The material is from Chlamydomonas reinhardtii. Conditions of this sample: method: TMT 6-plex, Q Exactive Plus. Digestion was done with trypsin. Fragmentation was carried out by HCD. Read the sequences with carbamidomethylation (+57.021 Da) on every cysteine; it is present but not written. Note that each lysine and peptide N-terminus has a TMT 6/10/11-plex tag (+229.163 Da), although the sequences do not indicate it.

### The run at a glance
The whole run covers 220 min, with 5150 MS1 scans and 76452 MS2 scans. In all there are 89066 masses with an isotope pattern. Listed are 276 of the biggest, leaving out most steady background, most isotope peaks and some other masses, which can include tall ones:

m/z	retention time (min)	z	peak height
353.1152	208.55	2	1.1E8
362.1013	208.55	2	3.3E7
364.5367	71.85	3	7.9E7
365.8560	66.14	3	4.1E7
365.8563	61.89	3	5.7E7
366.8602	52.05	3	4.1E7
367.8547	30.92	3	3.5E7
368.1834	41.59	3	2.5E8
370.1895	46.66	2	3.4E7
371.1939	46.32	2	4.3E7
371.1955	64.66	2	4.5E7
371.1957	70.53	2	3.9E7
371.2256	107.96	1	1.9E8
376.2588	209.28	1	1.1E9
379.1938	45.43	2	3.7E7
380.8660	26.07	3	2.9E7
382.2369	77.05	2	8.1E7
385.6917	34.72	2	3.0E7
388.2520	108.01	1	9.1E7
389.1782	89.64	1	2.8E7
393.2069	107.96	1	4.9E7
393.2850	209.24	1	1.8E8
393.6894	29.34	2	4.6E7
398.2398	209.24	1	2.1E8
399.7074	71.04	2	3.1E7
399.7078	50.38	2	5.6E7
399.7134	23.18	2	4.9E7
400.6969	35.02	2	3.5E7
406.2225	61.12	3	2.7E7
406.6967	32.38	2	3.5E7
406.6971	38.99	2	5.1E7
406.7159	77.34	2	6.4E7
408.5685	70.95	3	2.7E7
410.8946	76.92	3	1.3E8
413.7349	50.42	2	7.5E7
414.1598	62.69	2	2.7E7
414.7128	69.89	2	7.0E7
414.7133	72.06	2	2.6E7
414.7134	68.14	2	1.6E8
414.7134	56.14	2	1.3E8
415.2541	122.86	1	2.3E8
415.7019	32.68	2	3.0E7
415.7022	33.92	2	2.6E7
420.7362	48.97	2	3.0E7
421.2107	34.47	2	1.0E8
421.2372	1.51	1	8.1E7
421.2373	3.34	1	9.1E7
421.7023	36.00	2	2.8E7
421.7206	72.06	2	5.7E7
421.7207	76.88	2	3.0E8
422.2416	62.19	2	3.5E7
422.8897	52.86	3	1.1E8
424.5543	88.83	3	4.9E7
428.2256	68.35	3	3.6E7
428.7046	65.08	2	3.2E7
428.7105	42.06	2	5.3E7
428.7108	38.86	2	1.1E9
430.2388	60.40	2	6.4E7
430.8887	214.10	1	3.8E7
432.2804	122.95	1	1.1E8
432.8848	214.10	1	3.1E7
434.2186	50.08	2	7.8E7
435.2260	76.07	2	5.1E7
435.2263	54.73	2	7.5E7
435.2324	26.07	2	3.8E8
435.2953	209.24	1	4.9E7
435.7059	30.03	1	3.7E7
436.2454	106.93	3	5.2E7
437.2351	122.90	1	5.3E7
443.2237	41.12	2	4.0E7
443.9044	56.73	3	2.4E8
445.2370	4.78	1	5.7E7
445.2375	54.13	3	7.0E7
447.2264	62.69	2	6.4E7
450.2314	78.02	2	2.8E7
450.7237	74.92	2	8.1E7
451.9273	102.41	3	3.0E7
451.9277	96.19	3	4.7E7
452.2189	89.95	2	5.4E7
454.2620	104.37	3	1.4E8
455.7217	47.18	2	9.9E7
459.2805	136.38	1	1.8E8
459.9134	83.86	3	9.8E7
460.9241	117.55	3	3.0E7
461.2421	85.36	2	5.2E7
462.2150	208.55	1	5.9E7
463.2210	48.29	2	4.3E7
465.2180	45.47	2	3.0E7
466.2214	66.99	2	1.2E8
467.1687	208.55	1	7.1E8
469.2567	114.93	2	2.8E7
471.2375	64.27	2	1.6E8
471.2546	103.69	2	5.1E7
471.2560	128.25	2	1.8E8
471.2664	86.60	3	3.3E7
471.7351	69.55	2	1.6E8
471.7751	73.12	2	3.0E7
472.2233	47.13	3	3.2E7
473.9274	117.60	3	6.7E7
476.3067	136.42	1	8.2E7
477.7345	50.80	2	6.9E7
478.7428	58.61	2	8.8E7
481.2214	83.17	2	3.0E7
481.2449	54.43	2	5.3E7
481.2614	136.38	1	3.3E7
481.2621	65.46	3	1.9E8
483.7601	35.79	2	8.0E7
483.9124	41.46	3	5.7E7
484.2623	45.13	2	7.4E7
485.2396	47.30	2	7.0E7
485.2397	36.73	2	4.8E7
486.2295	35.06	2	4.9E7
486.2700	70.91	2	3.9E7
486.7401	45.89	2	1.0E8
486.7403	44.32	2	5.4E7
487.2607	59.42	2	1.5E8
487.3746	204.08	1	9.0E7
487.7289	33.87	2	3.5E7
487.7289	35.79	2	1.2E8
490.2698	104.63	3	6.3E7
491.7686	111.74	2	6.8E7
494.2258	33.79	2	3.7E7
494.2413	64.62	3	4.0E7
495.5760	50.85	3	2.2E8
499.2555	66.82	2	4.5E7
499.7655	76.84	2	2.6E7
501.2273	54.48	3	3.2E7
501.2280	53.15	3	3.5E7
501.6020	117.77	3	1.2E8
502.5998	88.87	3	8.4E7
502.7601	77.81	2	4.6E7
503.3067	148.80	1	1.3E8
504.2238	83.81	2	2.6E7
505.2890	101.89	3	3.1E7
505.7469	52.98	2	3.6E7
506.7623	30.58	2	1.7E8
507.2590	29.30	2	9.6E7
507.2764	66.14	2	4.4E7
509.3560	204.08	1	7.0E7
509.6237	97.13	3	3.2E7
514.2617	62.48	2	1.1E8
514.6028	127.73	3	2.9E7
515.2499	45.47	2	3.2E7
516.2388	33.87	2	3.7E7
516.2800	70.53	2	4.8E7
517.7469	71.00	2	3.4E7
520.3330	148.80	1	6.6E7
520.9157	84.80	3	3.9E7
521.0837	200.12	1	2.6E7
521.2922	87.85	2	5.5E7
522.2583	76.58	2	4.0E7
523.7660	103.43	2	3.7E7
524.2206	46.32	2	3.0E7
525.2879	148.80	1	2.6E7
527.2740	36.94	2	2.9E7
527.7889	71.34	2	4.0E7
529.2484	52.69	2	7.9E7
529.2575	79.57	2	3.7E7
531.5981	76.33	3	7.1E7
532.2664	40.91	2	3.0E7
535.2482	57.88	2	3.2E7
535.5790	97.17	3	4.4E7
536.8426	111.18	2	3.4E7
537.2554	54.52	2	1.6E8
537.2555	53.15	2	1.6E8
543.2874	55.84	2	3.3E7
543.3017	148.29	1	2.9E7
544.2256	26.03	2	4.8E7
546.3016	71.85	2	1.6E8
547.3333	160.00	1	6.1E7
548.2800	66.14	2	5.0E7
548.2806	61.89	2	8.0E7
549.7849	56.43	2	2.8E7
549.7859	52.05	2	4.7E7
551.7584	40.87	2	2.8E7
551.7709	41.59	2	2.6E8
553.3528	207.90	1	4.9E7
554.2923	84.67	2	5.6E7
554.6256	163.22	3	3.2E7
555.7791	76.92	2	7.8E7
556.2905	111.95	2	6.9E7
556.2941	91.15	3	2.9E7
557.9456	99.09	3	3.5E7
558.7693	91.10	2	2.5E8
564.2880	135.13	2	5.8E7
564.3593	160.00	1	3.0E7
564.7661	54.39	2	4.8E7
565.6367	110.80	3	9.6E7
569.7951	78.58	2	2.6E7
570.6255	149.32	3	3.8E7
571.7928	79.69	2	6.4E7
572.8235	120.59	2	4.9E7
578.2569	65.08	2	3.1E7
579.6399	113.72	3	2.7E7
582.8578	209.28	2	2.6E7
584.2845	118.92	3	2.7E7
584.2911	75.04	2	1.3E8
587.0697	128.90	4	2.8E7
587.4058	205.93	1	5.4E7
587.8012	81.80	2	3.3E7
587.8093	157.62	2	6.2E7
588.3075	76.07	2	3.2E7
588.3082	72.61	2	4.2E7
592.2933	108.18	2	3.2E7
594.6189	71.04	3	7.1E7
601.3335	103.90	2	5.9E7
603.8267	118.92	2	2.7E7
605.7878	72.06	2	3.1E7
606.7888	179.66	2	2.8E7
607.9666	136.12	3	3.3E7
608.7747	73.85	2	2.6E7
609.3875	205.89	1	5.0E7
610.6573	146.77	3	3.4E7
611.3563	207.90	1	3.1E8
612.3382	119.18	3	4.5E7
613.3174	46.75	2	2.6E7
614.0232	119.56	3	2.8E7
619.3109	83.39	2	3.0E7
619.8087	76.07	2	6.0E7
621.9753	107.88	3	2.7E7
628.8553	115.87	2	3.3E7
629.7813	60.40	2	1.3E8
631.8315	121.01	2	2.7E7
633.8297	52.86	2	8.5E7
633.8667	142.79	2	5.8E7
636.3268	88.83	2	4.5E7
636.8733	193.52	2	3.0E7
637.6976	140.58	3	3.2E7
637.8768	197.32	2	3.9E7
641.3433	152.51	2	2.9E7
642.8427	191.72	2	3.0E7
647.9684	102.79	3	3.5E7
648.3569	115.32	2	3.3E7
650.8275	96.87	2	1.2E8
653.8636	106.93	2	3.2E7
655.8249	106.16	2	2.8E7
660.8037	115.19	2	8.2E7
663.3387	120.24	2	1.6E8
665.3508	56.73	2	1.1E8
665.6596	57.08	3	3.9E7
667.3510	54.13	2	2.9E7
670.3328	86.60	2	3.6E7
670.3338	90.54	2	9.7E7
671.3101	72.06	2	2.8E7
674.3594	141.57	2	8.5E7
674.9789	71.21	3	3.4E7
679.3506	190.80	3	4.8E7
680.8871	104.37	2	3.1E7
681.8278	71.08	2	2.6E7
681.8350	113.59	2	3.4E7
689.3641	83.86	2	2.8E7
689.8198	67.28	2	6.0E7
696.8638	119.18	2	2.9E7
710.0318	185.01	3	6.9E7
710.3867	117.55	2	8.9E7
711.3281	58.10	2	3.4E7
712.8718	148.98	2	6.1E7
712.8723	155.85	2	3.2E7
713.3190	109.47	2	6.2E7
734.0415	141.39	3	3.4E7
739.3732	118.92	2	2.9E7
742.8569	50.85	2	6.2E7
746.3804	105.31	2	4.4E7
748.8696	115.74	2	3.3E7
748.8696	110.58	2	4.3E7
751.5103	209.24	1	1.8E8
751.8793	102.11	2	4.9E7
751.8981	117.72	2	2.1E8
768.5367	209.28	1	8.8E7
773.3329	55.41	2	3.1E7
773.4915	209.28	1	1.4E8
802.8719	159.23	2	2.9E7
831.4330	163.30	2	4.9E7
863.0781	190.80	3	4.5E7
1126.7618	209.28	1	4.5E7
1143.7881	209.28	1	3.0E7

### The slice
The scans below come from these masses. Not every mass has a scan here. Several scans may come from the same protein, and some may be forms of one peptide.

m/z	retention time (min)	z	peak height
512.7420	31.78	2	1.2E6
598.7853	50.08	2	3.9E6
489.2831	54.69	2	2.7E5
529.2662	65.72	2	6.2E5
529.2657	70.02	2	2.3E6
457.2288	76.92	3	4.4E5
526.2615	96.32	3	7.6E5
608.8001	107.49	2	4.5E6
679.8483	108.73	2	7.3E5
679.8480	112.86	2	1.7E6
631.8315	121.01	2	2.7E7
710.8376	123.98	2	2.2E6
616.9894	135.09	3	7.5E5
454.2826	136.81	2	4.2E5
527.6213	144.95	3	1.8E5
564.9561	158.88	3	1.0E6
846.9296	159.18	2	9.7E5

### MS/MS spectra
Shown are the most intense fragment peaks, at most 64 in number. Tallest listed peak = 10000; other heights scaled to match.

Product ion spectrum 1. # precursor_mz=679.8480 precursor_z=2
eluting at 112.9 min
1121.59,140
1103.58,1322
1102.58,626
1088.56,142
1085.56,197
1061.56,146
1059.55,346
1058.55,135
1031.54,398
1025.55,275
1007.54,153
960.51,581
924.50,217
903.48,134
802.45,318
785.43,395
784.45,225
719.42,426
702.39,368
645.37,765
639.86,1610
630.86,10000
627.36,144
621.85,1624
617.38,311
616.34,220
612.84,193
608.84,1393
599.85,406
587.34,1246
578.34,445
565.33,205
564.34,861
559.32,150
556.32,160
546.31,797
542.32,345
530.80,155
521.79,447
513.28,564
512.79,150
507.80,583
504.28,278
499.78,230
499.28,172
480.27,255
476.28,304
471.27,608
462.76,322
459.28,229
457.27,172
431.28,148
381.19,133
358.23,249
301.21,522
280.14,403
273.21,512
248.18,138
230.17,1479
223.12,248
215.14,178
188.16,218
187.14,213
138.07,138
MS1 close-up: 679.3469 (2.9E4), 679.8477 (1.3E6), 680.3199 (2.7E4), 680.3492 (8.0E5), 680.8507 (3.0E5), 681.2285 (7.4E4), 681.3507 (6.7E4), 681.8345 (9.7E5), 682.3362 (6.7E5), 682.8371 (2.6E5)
What each peak is:
476.28,y4
301.21,b1
358.23,b2
459.28,b3
546.31,b4
645.37,b5
702.39,b6
559.32,y5-H3PO4
616.34,y6-H3PO4
903.48,y9-H3PO4
960.51,y10-H3PO4
627.36,b5-H2O
785.43,b7-H3PO4
471.27,b8-H3PO4²⁺
521.79,b9-H3PO4²⁺
578.34,b10-H3PO4²⁺
273.21,a1
431.28,a3
617.38,a5
630.86,prec-H3PO4²⁺
187.14,int(TL-CO)
215.14,int(TL)
230.17,intact tag
Proposed peptides:
1. AGTSVGT(+79.97)RTLS [95%]
Protein: IQ motif and ubiquitin-like domain-containing protein (CHLRE_12g502000v5, A0A2K3D359)

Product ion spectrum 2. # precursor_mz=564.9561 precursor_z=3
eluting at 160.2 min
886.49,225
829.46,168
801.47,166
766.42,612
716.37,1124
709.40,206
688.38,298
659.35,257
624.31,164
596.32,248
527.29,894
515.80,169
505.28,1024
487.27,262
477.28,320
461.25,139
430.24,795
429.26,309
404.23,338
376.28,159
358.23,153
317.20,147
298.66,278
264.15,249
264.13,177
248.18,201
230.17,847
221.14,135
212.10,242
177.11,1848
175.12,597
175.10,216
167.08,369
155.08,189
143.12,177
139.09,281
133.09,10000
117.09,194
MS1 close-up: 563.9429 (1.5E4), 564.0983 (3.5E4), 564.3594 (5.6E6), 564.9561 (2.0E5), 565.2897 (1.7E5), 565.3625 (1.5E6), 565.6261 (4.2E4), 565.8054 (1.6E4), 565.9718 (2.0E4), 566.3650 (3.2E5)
What each peak is:
175.12,y1
430.24,y4
527.29,y5
264.15,y5²⁺
317.20,b1
404.23,b2
505.28,b3
659.35,b5
716.37,b6
829.46,b7
886.49,b8
596.32,y6-H3PO4
298.66,y6-H3PO4²⁺
709.40,y7-H3PO4
766.42,y8-H3PO4
487.27,b3-H2O
477.28,a3
688.38,a6
212.10,int(PGG)
230.17,intact tag
Proposed peptides:
1. SSTPGGLGLS(+79.97)PPASR [99%]
Protein: Uncharacterized protein (CHLRE_12g486650v5, A0A2K3D2F4)

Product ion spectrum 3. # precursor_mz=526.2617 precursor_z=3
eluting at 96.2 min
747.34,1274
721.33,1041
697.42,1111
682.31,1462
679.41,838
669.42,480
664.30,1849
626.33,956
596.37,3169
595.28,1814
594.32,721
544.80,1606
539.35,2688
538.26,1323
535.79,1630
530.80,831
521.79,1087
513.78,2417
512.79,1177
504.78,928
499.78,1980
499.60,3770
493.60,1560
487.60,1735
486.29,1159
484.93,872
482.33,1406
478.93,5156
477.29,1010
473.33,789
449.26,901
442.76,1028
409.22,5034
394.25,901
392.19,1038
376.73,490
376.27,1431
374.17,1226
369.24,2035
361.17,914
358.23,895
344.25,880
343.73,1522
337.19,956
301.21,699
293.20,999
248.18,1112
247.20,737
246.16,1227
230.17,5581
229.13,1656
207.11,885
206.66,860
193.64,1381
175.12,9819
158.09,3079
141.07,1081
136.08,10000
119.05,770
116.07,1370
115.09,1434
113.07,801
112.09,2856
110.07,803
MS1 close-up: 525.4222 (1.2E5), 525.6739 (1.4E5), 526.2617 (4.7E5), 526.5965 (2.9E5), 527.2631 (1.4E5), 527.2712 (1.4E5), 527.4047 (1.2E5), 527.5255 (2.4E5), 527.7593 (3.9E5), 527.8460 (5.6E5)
What each peak is:
175.12,y1
246.16,y2
409.22,y3
538.26,y4
595.28,y5
682.31,y6
193.64,b1²⁺
158.09,y1-NH3
229.13,y2-NH3
392.19,y3-NH3
664.30,y6-H2O
482.33,b2-NH3
539.35,b3-NH3
596.37,b4-NH3
697.42,b5-NH3
442.76,b7-H3PO4²⁺
535.79,b9-H3PO4²⁺
493.60,prec-H3PO4³⁺
112.09,immonium R-NH3
136.08,immonium Y
230.17,intact tag
Proposed peptides:
1. RLGGTT(+79.97)SGEYAR [50%]
2. RLGGTTS(+79.97)GEYAR [45%]
Localization is not certain.
Protein: Uncharacterized protein (CHLRE_12g486650v5, A0A2K3D2F4)

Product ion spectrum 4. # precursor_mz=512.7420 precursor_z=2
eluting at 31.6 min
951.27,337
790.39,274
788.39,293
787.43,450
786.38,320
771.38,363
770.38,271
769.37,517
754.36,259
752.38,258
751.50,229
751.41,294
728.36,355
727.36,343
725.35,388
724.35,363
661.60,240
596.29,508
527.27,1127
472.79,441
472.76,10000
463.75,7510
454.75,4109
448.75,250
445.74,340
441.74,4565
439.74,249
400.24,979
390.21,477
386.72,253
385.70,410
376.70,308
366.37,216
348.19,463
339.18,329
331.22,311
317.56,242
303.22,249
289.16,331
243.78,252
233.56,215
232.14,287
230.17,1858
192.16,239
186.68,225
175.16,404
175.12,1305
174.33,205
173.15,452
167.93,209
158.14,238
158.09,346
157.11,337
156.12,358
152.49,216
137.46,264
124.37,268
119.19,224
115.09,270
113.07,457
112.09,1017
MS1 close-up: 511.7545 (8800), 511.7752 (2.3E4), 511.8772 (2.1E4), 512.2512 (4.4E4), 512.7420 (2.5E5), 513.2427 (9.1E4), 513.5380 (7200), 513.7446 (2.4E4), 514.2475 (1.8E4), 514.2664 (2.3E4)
What each peak is:
175.12,y1
232.14,y2
289.16,y3
390.21,y4
527.27,y5
331.22,b1
157.11,y1-H2O
158.09,y1-NH3
596.29,y6-H3PO4
400.24,b2-H3PO4
348.19,b5-H3PO4²⁺
376.70,b6-H3PO4²⁺
303.22,a1
463.75,prec-H3PO4²⁺
112.09,immonium R-NH3
230.17,intact tag
Proposed peptides:
1. TS(+79.97)HTGGR [99%]
Protein: Uncharacterized protein (CHLRE_12g486650v5, A0A2K3D2F4)

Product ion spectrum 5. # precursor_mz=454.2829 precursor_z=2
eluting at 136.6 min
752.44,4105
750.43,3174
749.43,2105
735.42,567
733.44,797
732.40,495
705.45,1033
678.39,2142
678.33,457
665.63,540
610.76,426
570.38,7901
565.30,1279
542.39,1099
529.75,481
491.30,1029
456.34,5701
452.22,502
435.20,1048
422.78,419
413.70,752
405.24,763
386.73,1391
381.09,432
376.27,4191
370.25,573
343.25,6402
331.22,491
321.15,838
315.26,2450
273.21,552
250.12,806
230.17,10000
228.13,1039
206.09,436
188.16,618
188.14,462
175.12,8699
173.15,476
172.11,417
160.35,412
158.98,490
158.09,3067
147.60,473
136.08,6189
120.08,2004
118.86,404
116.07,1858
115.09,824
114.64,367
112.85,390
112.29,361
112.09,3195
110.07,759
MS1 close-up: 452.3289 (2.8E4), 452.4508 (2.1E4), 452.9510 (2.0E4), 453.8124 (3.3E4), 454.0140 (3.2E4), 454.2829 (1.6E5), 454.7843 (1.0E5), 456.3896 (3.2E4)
What each peak is: nothing assigned
Proposed peptides: no confident match

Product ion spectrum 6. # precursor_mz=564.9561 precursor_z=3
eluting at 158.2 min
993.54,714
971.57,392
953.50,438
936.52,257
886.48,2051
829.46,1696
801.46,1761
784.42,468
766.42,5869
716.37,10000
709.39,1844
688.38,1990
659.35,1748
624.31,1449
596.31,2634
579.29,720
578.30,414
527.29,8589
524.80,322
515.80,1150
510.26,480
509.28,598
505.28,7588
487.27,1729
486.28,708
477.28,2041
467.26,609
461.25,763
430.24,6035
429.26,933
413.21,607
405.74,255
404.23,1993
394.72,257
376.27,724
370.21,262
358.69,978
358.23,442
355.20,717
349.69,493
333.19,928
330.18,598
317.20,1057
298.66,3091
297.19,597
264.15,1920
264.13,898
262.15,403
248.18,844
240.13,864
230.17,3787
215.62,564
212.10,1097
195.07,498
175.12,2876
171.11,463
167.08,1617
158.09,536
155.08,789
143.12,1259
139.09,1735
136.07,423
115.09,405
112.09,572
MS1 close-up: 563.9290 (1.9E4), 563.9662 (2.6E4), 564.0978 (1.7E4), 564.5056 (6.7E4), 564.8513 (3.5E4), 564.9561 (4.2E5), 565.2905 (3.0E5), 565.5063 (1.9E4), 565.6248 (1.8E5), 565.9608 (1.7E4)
Same precursor as scan 2, but 2 min earlier. The peaks in common include scan 2's b5, b6, b7, b8, y1, y4, y5 and y5²⁺.
What each peak is:
175.12,y1
262.15,y2
333.19,y3
430.24,y4
215.62,y4²⁺
527.29,y5
264.15,y5²⁺
317.20,b1
404.23,b2
505.28,b3
659.35,b5
716.37,b6
829.46,b7
886.48,b8
158.09,y1-NH3
413.21,y4-NH3
509.28,y5-H2O
510.26,y5-NH3
596.31,y6-H3PO4
298.66,y6-H3PO4²⁺
709.39,y7-H3PO4
355.20,y7-H3PO4²⁺
766.42,y8-H3PO4
936.52,y10-H3PO4
993.54,y11-H3PO4
487.27,b3-H2O
477.28,a3
688.38,a6
801.46,a7
143.12,int(GL-CO)
155.08,int(PG)
171.11,int(GL)
212.10,int(PGG)
112.09,immonium R-NH3
230.17,intact tag
Proposed peptides:
1. SSTPGGLGLS(+79.97)PPASR [99%]
Protein: Uncharacterized protein (CHLRE_12g486650v5, A0A2K3D2F4)

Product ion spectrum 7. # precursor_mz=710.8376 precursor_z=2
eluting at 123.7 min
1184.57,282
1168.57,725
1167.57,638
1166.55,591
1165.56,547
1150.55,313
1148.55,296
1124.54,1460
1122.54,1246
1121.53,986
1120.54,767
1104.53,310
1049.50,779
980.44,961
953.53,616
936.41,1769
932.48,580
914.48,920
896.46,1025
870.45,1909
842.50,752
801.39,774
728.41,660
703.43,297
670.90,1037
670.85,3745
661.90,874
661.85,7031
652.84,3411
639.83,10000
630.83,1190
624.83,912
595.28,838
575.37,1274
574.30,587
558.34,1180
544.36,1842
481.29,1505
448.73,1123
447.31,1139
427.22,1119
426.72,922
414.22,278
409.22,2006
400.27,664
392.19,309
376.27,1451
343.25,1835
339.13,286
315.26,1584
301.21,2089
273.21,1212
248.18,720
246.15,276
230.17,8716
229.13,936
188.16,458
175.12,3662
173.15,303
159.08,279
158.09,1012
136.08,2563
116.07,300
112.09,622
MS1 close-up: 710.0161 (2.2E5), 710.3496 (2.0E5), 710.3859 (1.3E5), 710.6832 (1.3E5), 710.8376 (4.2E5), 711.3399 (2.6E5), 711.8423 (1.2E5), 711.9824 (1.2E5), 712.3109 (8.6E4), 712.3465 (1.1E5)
What each peak is:
175.12,y1
246.15,y2
409.22,y3
595.28,y5
343.25,b1
400.27,b2
558.34,b4
158.09,y1-NH3
229.13,y2-NH3
392.19,y3-NH3
980.44,y10-H3PO4
728.41,b6-H3PO4
914.48,b8-H3PO4
315.26,a1
661.85,prec-H3PO4²⁺
112.09,immonium R-NH3
136.08,immonium Y
230.17,intact tag
Proposed peptides:
1. LGGTTS(+79.97)GEYAR [55%]
2. LGGTT(+79.97)SGEYAR [40%]
Localization is not certain.
Protein: Uncharacterized protein (CHLRE_12g486650v5, A0A2K3D2F4)

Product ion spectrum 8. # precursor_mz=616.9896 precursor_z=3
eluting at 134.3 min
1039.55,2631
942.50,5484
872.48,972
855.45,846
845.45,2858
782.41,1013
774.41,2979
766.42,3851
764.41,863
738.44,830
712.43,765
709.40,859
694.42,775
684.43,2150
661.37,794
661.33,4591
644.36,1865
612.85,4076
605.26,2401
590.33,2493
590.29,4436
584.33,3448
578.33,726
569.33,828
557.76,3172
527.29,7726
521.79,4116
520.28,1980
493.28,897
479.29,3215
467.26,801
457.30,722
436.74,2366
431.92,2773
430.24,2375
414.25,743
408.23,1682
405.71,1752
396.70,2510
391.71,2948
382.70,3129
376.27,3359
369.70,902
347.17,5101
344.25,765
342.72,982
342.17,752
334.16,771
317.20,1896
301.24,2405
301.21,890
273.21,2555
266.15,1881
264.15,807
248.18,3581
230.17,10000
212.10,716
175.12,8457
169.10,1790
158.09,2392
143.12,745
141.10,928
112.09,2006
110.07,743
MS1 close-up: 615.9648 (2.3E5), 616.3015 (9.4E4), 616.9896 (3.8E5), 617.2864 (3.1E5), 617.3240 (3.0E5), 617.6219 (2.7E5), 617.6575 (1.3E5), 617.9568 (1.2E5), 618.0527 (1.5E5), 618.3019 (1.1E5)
Relative to scan 2, the neutral mass is about 156.10 Da heavier. Recurring here: scan 2's y1, y4, y5 and y5²⁺. Moved by the same mass: that scan's b6 to 872.48 (b7 here).
What each peak is:
175.12,y1
430.24,y4
527.29,y5
264.15,y5²⁺
408.23,b6²⁺
872.48,b7
436.74,b7²⁺
493.28,b8²⁺
521.79,b9²⁺
578.33,b10²⁺
158.09,y1-NH3
709.40,y7-H3PO4
766.42,y8-H3PO4
644.36,b4-NH3
855.45,b7-NH3
569.33,b10-H2O²⁺
612.85,b11-H3PO4²⁺
584.33,prec-H3PO4³⁺
212.10,int(PGG)
266.15,int(PPA)
112.09,immonium R-NH3
230.17,intact tag
Proposed peptides:
1. RSSTPGGLGLS(+79.97)PPASR [99%]
Protein: Uncharacterized protein (CHLRE_12g486650v5, A0A2K3D2F4)

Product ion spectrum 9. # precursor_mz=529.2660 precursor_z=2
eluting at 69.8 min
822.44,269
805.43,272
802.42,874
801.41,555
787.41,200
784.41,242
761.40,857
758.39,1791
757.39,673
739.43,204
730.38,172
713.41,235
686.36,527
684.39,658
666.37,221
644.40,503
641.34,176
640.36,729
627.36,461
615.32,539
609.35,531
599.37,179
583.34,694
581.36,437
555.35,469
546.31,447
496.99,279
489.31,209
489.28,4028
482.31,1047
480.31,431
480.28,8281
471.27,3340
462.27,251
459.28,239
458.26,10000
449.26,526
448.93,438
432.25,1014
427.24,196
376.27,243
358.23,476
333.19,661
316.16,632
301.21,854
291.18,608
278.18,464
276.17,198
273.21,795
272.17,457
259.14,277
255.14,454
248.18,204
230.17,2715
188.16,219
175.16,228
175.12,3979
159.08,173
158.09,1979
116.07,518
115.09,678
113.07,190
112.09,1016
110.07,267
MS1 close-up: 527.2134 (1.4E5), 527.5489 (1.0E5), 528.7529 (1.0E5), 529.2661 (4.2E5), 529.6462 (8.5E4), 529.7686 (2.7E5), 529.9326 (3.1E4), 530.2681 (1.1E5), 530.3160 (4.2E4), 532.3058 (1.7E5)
Compared with scan 1, the neutral mass is about 301.16 Da lighter. The peaks in common include scan 1's b1, b2 and b3. Shifted by that mass: scan 1's y4 to 175.12 (y1 here).
What each peak is:
175.12,y1
276.17,y2
333.19,y3
432.25,y4
301.21,b1
358.23,b2
459.28,b3
158.09,y1-NH3
259.14,y2-NH3
316.16,y3-NH3
627.36,b5-H3PO4
684.39,b6-H3PO4
273.21,a1
480.28,prec-H3PO4²⁺
112.09,immonium R-NH3
230.17,intact tag
Proposed peptides:
1. AGTS(+79.97)VGTR [95%]
2. AGT(+79.97)SVGTR [5%]
Localization is not certain.
Protein: IQ motif and ubiquitin-like domain-containing protein (CHLRE_12g502000v5, A0A2K3D359)

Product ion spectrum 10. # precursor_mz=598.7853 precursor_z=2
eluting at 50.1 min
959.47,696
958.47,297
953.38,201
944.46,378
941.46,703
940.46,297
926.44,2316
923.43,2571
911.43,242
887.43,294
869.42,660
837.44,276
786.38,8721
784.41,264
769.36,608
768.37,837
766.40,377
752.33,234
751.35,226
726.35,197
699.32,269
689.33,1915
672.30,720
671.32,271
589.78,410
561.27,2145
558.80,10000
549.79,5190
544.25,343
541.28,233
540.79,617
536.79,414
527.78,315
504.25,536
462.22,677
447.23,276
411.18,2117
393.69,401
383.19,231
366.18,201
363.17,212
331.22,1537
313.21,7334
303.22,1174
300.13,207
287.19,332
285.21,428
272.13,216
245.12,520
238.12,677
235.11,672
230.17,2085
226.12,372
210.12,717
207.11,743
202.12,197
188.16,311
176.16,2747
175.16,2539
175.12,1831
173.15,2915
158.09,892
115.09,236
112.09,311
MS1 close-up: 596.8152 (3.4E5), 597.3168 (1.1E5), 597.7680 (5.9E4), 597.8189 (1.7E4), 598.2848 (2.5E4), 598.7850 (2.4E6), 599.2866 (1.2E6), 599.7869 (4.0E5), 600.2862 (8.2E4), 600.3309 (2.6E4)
What each peak is:
175.12,y1
447.23,y5
504.25,y6
561.27,y7
689.33,y8
786.38,y9
393.69,y9²⁺
411.18,b1
158.09,y1-NH3
245.12,y2-NH3
544.25,y7-NH3
272.13,y7-H2O²⁺
671.32,y8-H2O
672.30,y8-NH3
768.37,y9-H2O
769.36,y9-NH3
766.40,b7-H3PO4
837.44,b8-H3PO4
383.19,a1
549.79,prec-H3PO4²⁺
589.78,prec-H2O²⁺
300.13,int(QGGG)
112.09,immonium R-NH3
230.17,intact tag
Proposed peptides:
1. T(+79.97)PQGGGGASR [99%]
Protein: Uncharacterized protein (CHLRE_12g486650v5, A0A2K3D2F4)

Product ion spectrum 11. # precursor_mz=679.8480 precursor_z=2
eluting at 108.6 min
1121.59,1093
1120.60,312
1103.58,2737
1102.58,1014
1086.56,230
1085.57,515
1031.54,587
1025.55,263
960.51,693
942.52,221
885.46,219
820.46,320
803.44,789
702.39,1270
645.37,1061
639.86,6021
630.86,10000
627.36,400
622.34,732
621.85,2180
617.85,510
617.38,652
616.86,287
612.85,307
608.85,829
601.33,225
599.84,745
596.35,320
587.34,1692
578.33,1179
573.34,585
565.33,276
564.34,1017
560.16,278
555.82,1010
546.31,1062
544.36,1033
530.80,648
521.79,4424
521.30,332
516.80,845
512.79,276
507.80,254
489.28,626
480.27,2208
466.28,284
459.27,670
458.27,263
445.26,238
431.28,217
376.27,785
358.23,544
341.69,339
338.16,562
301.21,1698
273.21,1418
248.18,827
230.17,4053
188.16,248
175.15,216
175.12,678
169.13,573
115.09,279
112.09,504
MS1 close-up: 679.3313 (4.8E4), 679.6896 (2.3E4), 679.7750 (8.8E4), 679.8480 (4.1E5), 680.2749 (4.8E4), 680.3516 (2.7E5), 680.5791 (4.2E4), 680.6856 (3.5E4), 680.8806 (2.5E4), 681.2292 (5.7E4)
The same precursor as scan 1, but 4 min earlier. A modification may sit on another residue here, which would move the fragments between the two sites. The peaks in common include that scan's b1, b2, b3, b4, b5 and b6.
What each peak is:
301.21,b1
358.23,b2
459.27,b3
546.31,b4
645.37,b5
702.39,b6
803.44,b7
480.27,b8²⁺
458.27,y4-H3PO4
960.51,y10-H3PO4
627.36,b5-H2O
942.52,b8-NH3
521.79,b9-H3PO4²⁺
578.33,b10-H3PO4²⁺
273.21,a1
431.28,a3
617.38,a5
630.86,prec-H3PO4²⁺
112.09,immonium R-NH3
230.17,intact tag
Proposed peptides:
1. AGTSVGTRT(+79.97)LS [98%]
Protein: IQ motif and ubiquitin-like domain-containing protein (CHLRE_12g502000v5, A0A2K3D359)

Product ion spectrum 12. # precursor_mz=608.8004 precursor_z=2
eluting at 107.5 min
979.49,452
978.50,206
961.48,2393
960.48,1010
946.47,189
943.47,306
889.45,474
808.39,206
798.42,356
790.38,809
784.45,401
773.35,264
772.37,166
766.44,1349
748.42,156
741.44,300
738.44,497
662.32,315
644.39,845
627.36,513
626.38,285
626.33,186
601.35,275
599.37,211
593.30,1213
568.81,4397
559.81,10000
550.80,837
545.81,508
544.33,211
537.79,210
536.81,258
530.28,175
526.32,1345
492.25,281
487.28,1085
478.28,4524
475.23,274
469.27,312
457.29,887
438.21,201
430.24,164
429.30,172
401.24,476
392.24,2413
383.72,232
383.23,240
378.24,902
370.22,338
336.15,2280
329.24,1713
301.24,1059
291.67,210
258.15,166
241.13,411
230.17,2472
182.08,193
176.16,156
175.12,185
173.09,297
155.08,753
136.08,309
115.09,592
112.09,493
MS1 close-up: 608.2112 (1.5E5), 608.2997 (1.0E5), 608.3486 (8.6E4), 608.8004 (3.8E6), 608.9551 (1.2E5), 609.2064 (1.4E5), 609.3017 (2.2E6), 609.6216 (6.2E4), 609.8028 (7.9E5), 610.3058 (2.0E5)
What each peak is:
182.08,y1
336.15,y3
492.25,y4
593.30,y5
329.24,b1
457.29,b2
978.50,b6
475.23,y4-NH3
662.32,y6-H3PO4
790.38,y7-H3PO4
526.32,b3-H3PO4
627.36,b4-H3PO4
392.24,b5-H3PO4²⁺
960.48,b6-H2O
469.27,b7-H3PO4²⁺
301.24,a1
429.30,a2
559.81,prec-H3PO4²⁺
155.08,int(PG)
258.15,int(TR)
112.09,immonium R-NH3
136.08,immonium Y
230.17,intact tag
Proposed peptides:
1. VQS(+79.97)TRPGY [90%]
2. VQST(+79.97)RPGY [10%]
Localization is not certain.
Protein: Putative ammonium transporter (Amt1;7b, Q6QBS6)

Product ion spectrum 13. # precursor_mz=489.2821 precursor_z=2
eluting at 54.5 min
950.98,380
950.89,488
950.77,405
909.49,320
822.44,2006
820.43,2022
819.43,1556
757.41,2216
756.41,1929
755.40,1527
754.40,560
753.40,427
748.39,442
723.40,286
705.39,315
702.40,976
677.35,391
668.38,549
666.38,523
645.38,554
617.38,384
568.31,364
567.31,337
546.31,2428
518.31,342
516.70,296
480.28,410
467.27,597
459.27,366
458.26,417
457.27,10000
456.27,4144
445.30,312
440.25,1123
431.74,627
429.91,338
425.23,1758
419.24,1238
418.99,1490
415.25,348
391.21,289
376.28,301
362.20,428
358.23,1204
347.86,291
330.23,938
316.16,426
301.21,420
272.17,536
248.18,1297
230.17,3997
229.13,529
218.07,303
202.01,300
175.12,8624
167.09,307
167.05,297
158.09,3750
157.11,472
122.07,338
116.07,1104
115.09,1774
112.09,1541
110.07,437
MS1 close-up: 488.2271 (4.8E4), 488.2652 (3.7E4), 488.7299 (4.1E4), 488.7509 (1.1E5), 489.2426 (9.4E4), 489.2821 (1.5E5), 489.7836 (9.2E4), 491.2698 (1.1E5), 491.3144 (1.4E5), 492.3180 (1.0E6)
Compared with scan 9, the neutral mass is about 79.97 Da lighter. The peaks in common include scan 9's b1, b2, b3 and y1.
What each peak is:
175.12,y1
677.35,y7
301.21,b1
358.23,b2
459.27,b3
546.31,b4
645.38,b5
702.40,b6
157.11,y1-H2O
158.09,y1-NH3
316.16,y3-NH3
330.23,a2
518.31,a4
617.38,a5
480.28,prec-H2O²⁺
112.09,immonium R-NH3
230.17,intact tag
Proposed peptides:
1. AGTSVGTR [99%]
Protein: IQ motif and ubiquitin-like domain-containing protein (CHLRE_12g502000v5, A0A2K3D359)

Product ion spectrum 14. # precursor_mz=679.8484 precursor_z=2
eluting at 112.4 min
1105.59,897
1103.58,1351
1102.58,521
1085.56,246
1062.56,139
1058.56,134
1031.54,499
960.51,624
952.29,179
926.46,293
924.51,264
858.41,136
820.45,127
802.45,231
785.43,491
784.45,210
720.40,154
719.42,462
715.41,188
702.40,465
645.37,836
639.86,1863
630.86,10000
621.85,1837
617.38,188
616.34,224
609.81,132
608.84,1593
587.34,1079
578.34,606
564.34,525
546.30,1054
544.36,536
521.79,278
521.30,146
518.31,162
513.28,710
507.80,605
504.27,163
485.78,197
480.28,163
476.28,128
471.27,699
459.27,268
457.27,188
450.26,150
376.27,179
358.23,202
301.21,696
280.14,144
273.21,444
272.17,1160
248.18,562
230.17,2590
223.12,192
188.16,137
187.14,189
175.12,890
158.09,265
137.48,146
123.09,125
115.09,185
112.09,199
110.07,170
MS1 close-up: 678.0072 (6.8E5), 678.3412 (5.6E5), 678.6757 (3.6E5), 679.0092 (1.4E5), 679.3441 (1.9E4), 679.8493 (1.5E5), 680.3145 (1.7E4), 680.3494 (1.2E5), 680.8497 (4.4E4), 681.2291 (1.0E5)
Same precursor as scan 1. The peaks in common include that scan's b1, b2, b3, b4, b5, b6 and y4.
What each peak is:
476.28,y4
301.21,b1
358.23,b2
459.27,b3
546.30,b4
645.37,b5
702.40,b6
616.34,y6-H3PO4
715.41,y7-H3PO4
960.51,y10-H3PO4
785.43,b7-H3PO4
471.27,b8-H3PO4²⁺
521.79,b9-H3PO4²⁺
578.34,b10-H3PO4²⁺
273.21,a1
518.31,a4
617.38,a5
630.86,prec-H3PO4²⁺
112.09,immonium R-NH3
230.17,intact tag
Proposed peptides:
1. AGTSVGT(+79.97)RTLS [95%]
Protein: IQ motif and ubiquitin-like domain-containing protein (CHLRE_12g502000v5, A0A2K3D359)

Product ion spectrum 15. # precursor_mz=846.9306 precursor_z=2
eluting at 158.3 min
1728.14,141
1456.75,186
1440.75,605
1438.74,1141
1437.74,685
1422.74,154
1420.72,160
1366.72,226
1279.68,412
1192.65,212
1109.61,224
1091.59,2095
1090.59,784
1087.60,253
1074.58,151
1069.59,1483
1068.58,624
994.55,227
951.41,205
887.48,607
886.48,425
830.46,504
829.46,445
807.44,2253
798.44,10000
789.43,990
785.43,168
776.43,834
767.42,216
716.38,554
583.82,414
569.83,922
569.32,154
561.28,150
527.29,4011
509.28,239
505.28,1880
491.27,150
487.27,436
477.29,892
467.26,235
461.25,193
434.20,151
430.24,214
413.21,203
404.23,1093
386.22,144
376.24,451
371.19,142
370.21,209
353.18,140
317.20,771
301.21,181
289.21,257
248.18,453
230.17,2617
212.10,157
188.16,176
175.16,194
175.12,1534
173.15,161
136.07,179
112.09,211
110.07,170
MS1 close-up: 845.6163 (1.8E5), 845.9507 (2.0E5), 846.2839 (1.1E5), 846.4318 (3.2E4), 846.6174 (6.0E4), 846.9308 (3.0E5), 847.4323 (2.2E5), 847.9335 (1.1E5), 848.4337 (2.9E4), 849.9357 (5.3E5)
The same neutral mass as scan 2, in a different charge state, but 2 min earlier. Recurring here: that scan's b2, b3, b6, b7, b8, y1, y4 and y5.
What each peak is:
175.12,y1
430.24,y4
527.29,y5
317.20,b1
404.23,b2
505.28,b3
716.38,b6
829.46,b7
886.48,b8
413.21,y4-NH3
509.28,y5-H2O
1090.59,y12-H3PO4
386.22,b2-H2O
487.27,b3-H2O
1068.58,b10-H3PO4
289.21,a1
376.24,a2
477.29,a3
212.10,int(PGG)
353.18,int(PPAS)
112.09,immonium R-NH3
230.17,intact tag
Proposed peptides:
1. SSTPGGLGLS(+79.97)PPASR [99%]
Protein: Uncharacterized protein (CHLRE_12g486650v5, A0A2K3D2F4)

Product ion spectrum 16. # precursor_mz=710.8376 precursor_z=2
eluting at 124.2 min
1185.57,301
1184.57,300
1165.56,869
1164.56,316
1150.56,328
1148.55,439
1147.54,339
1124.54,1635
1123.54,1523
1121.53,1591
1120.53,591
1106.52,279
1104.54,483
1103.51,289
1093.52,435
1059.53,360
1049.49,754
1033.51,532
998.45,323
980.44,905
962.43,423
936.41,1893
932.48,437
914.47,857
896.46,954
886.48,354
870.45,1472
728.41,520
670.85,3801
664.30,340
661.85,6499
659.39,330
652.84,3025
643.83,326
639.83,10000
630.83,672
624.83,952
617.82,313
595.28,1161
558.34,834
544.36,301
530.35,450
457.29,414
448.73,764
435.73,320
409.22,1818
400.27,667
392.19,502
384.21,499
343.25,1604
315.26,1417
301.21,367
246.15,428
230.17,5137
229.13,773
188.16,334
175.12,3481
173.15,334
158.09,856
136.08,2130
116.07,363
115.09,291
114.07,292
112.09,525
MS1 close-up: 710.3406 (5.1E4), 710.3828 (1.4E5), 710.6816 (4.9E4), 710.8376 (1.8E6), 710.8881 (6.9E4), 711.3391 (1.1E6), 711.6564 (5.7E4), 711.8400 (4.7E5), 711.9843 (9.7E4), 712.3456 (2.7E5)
What each peak is:
175.12,y1
246.15,y2
409.22,y3
595.28,y5
343.25,b1
400.27,b2
457.29,b3
558.34,b4
659.39,b5
158.09,y1-NH3
229.13,y2-NH3
392.19,y3-NH3
664.30,y6-H3PO4
980.44,y10-H3PO4
728.41,b6-H3PO4
914.47,b8-H3PO4
315.26,a1
530.35,a4
661.85,prec-H3PO4²⁺
112.09,immonium R-NH3
136.08,immonium Y
230.17,intact tag
Proposed peptides:
1. LGGTTS(+79.97)GEYAR [98%]
Protein: Uncharacterized protein (CHLRE_12g486650v5, A0A2K3D2F4)

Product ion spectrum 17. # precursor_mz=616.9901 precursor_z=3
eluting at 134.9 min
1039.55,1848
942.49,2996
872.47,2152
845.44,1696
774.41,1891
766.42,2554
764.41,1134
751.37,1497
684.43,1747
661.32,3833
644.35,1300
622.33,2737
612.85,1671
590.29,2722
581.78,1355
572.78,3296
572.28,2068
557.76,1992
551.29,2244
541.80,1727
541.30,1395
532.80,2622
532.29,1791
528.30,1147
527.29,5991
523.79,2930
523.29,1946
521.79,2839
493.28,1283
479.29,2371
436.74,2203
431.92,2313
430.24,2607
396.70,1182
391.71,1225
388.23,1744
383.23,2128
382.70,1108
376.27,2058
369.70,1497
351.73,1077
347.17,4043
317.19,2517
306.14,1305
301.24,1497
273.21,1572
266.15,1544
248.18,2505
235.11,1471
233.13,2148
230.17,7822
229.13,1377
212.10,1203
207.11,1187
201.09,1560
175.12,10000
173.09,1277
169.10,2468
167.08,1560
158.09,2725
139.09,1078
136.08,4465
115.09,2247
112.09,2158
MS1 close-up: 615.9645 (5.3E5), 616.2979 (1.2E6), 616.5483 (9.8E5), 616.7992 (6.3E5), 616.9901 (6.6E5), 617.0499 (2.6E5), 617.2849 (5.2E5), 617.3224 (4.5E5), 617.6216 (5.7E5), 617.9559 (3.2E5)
Same precursor as scan 8. Recurring here: that scan's b7, b7²⁺, b8²⁺, b9²⁺, y1, y4 and y5.
What each peak is:
175.12,y1
430.24,y4
527.29,y5
872.47,b7
436.74,b7²⁺
493.28,b8²⁺
521.79,b9²⁺
158.09,y1-NH3
207.11,y4-NH3²⁺
766.42,y8-H3PO4
644.35,b4-NH3
612.85,b11-H3PO4²⁺
212.10,int(PGG)
266.15,int(PPA)
112.09,immonium R-NH3
230.17,intact tag
Proposed peptides:
1. RSSTPGGLGLS(+79.97)PPASR [90%]
Protein: Uncharacterized protein (CHLRE_12g486650v5, A0A2K3D2F4)

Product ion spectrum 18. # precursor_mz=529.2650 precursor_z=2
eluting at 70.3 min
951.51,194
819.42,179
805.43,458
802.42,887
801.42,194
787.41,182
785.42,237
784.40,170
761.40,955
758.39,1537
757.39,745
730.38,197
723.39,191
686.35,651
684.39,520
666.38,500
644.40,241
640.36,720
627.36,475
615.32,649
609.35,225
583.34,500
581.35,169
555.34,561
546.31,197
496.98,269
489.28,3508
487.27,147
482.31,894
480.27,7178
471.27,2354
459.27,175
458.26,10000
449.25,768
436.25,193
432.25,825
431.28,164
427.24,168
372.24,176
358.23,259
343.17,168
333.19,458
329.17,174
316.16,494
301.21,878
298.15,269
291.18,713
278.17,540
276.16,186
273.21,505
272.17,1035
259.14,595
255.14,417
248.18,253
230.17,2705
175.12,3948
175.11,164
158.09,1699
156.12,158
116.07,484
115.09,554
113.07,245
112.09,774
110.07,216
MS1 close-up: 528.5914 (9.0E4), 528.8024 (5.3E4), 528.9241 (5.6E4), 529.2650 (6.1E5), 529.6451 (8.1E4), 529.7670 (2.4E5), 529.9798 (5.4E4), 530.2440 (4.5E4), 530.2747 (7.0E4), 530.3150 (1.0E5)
Same precursor as scan 9. Shared peaks include that scan's b1, b2, b3, y1, y2, y3 and y4.
What each peak is:
175.12,y1
276.16,y2
333.19,y3
432.25,y4
301.21,b1
358.23,b2
459.27,b3
158.09,y1-NH3
259.14,y2-NH3
316.16,y3-NH3
627.36,b5-H3PO4
684.39,b6-H3PO4
273.21,a1
431.28,a3
480.27,prec-H3PO4²⁺
112.09,immonium R-NH3
230.17,intact tag
Proposed peptides:
1. AGTS(+79.97)VGTR [95%]
Protein: IQ motif and ubiquitin-like domain-containing protein (CHLRE_12g502000v5, A0A2K3D359)

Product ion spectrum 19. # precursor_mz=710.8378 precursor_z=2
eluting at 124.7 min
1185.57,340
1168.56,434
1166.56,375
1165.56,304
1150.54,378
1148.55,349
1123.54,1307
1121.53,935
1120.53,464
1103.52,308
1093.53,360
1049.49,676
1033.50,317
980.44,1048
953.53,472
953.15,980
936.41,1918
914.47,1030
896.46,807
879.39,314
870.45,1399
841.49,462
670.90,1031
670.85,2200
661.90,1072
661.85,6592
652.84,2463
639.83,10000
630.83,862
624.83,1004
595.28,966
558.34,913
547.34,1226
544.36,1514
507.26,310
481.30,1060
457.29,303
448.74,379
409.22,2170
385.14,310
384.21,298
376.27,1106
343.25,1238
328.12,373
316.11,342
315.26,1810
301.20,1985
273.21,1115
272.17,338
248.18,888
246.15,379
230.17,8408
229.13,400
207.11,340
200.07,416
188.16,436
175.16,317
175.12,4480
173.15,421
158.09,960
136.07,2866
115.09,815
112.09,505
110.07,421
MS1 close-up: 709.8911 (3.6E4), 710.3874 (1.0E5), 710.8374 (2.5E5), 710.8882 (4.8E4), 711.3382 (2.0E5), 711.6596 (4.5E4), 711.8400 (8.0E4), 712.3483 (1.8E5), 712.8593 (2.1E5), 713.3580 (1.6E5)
Same precursor as scan 16. Shared peaks include scan 16's b1, b3, b4, y1, y2, y3 and y5.
What each peak is:
175.12,y1
246.15,y2
409.22,y3
595.28,y5
343.25,b1
457.29,b3
558.34,b4
158.09,y1-NH3
229.13,y2-NH3
980.44,y10-H3PO4
914.47,b8-H3PO4
315.26,a1
661.85,prec-H3PO4²⁺
112.09,immonium R-NH3
136.07,immonium Y
230.17,intact tag
Proposed peptides:
1. LGGTTS(+79.97)GEYAR [55%]
2. LGGTT(+79.97)SGEYAR [40%]
Localization is not certain.
Protein: Uncharacterized protein (CHLRE_12g486650v5, A0A2K3D2F4)

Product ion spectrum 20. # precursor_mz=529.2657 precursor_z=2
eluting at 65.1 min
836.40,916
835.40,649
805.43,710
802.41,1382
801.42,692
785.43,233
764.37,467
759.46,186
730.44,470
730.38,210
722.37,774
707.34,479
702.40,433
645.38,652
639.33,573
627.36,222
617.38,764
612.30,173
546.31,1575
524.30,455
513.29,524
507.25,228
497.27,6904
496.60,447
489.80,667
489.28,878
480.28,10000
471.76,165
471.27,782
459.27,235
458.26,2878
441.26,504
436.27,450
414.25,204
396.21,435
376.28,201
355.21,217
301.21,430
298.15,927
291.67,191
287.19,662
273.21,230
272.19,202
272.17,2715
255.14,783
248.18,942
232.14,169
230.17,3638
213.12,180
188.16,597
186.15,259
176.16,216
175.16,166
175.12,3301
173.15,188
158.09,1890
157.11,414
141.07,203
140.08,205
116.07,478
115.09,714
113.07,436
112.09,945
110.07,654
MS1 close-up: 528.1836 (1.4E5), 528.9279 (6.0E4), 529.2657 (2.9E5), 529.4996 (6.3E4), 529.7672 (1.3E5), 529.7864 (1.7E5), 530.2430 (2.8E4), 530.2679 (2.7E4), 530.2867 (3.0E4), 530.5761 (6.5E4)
Same precursor as scan 9, but 5 min earlier. A modification may sit on another residue here, which would move the fragments between the two sites. Recurring here: scan 9's b1, b3 and y1.
What each peak is:
175.12,y1
301.21,b1
459.27,b3
546.31,b4
645.38,b5
702.40,b6
157.11,y1-H2O
158.09,y1-NH3
414.25,y4-H3PO4
441.26,b3-H2O
627.36,b5-H2O
785.43,b7-H3PO4
273.21,a1
617.38,a5
480.28,prec-H3PO4²⁺
112.09,immonium R-NH3
230.17,intact tag
Proposed peptides:
1. AGTSVGT(+79.97)R [98%]
Protein: IQ motif and ubiquitin-like domain-containing protein (CHLRE_12g502000v5, A0A2K3D359)

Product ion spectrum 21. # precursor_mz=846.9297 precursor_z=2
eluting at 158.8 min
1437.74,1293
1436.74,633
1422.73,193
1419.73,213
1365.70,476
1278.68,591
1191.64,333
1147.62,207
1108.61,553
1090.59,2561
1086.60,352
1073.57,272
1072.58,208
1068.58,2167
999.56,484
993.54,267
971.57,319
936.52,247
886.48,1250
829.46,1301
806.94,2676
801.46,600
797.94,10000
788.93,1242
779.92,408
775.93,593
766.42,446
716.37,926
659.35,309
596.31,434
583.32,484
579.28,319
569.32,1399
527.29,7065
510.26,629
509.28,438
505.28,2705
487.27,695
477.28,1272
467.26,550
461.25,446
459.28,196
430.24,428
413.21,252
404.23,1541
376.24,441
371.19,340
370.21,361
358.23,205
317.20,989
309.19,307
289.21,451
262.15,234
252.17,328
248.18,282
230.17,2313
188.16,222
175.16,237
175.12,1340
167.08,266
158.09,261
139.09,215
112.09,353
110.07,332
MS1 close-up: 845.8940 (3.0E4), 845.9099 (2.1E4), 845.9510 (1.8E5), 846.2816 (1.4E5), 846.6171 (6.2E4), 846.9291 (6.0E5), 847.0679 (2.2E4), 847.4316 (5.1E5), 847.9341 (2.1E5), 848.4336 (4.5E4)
Same neutral mass as scan 2, in a different charge state. The peaks in common include that scan's b3, b5, b6, b7, b8, y1, y4 and y5.
What each peak is:
175.12,y1
262.15,y2
430.24,y4
527.29,y5
317.20,b1
404.23,b2
505.28,b3
659.35,b5
716.37,b6
829.46,b7
886.48,b8
999.56,b9
158.09,y1-NH3
413.21,y4-NH3
509.28,y5-H2O
510.26,y5-NH3
596.31,y6-H3PO4
766.42,y8-H3PO4
936.52,y10-H3PO4
993.54,y11-H3PO4
1090.59,y12-H3PO4
1191.64,y13-H3PO4
1278.68,y14-H3PO4
487.27,b3-H2O
1068.58,b10-H3PO4
289.21,a1
376.24,a2
477.28,a3
801.46,a7
971.57,a9
797.94,prec-H3PO4²⁺
112.09,immonium R-NH3
230.17,intact tag
Proposed peptides:
1. SSTPGGLGLS(+79.97)PPASR [99%]
Protein: Uncharacterized protein (CHLRE_12g486650v5, A0A2K3D2F4)

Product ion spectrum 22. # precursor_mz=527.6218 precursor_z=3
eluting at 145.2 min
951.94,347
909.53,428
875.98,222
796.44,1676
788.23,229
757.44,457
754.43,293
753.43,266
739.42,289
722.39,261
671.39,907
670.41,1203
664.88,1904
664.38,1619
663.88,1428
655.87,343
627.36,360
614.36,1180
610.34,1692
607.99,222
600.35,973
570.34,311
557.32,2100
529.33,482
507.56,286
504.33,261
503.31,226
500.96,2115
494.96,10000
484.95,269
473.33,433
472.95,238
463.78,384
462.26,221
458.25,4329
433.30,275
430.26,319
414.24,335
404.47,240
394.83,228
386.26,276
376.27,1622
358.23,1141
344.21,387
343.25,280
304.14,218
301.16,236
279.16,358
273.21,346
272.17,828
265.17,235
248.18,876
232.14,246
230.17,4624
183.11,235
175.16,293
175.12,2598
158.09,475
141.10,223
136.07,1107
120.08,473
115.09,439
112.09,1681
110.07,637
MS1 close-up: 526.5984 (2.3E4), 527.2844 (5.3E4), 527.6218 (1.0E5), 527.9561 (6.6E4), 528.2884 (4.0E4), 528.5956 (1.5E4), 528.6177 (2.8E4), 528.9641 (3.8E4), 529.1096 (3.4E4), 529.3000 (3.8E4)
What each peak is:
175.12,y1
232.14,y2
344.21,b1
458.25,b2
557.32,b3
670.41,b4
757.44,b5
158.09,y1-NH3
301.16,y3-H3PO4
414.24,y4-H3PO4
463.78,y9-H3PO4²⁺
739.42,b5-H2O
430.26,a2
529.33,a3
494.96,prec-H3PO4³⁺
112.09,immonium R-NH3
230.17,intact tag
Proposed peptides:
1. NNVLSVGRLS(+79.97)GR [99%]
Protein: Uncharacterized protein (CHLRE_12g486650v5, A0A2K3D2F4)

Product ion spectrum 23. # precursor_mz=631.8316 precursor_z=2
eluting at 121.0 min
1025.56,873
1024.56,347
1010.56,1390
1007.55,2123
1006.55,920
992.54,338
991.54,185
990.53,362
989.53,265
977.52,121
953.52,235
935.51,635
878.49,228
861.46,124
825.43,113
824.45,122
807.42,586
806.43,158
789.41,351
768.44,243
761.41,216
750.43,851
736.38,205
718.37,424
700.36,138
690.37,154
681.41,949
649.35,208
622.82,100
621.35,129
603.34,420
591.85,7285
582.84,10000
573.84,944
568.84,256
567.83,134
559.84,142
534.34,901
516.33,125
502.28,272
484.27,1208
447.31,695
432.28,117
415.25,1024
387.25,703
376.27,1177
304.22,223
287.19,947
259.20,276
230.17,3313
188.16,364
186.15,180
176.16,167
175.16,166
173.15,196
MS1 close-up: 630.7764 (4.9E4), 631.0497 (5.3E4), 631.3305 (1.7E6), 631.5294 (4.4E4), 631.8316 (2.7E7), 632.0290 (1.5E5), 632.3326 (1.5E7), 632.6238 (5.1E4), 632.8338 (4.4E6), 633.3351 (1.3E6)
What each peak is:
376.27,y1
447.31,y2
534.34,y3
681.41,y4
287.19,b1
415.25,b2
516.33,y3-H2O
750.43,y5-H3PO4
878.49,y6-H3PO4
484.27,b3-H3PO4
718.37,b5-H3PO4
789.41,b6-H3PO4
259.20,a1
387.25,a2
582.84,prec-H3PO4²⁺
622.82,prec-H2O²⁺
230.17,intact tag
Proposed peptides:
1. GQS(+79.97)FSAK [85%]
2. GQSFS(+79.97)AK [15%]
Localization is not certain.
Protein: Uncharacterized protein (CHLRE_12g486650v5, A0A2K3D2F4)

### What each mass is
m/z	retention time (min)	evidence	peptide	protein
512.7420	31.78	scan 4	TS(+79.97)HTGGR	Uncharacterized protein (A0A2K3D2F4)
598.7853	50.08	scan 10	T(+79.97)PQGGGGASR	Uncharacterized protein (A0A2K3D2F4)
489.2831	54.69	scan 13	AGTSVGTR	IQ motif and ubiquitin-like domain-containing protein (A0A2K3D359)
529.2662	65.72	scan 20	AGTSVGT(+79.97)R	IQ motif and ubiquitin-like domain-containing protein (A0A2K3D359)
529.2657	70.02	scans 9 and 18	AGTS(+79.97)VGTR	IQ motif and ubiquitin-like domain-containing protein (A0A2K3D359)
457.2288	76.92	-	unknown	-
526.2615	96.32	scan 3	RLGGTT(+79.97)SGEYAR (site uncertain)	Uncharacterized protein (A0A2K3D2F4)
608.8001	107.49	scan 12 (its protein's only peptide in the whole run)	VQS(+79.97)TRPGY (site uncertain)	Amt1;7b (rests on one peptide)
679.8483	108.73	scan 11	AGTSVGTRT(+79.97)LS	IQ motif and ubiquitin-like domain-containing protein (A0A2K3D359)
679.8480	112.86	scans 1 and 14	AGTSVGT(+79.97)RTLS	IQ motif and ubiquitin-like domain-containing protein (A0A2K3D359)
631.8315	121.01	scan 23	GQS(+79.97)FSAK (site uncertain)	Uncharacterized protein (A0A2K3D2F4)
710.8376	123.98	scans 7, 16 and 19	LGGTTS(+79.97)GEYAR	Uncharacterized protein (A0A2K3D2F4)
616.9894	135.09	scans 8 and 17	RSSTPGGLGLS(+79.97)PPASR	Uncharacterized protein (A0A2K3D2F4)
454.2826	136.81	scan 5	unknown	-
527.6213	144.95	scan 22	NNVLSVGRLS(+79.97)GR	Uncharacterized protein (A0A2K3D2F4)
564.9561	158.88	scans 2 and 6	SSTPGGLGLS(+79.97)PPASR	Uncharacterized protein (A0A2K3D2F4)
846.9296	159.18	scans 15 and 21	SSTPGGLGLS(+79.97)PPASR	Uncharacterized protein (A0A2K3D2F4)

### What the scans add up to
- Scans 1, 9, 11, 13, 14, 18 and 20: 2 peptides of IQ motif and ubiquitin-like domain-containing protein (CHLRE_12g502000v5, A0A2K3D359). These scans cover residues 672-682 of its 682 residues.
- Scans 2, 3, 4, 6, 7, 8, 10, 15, 16, 17, 19, 21, 22 and 23: 8 peptides of Uncharacterized protein (CHLRE_12g486650v5, A0A2K3D2F4). These scans cover residues 47-53, 151-157, 310-321, 445-460, 718-729 and 1532-1541 of its 1565 residues.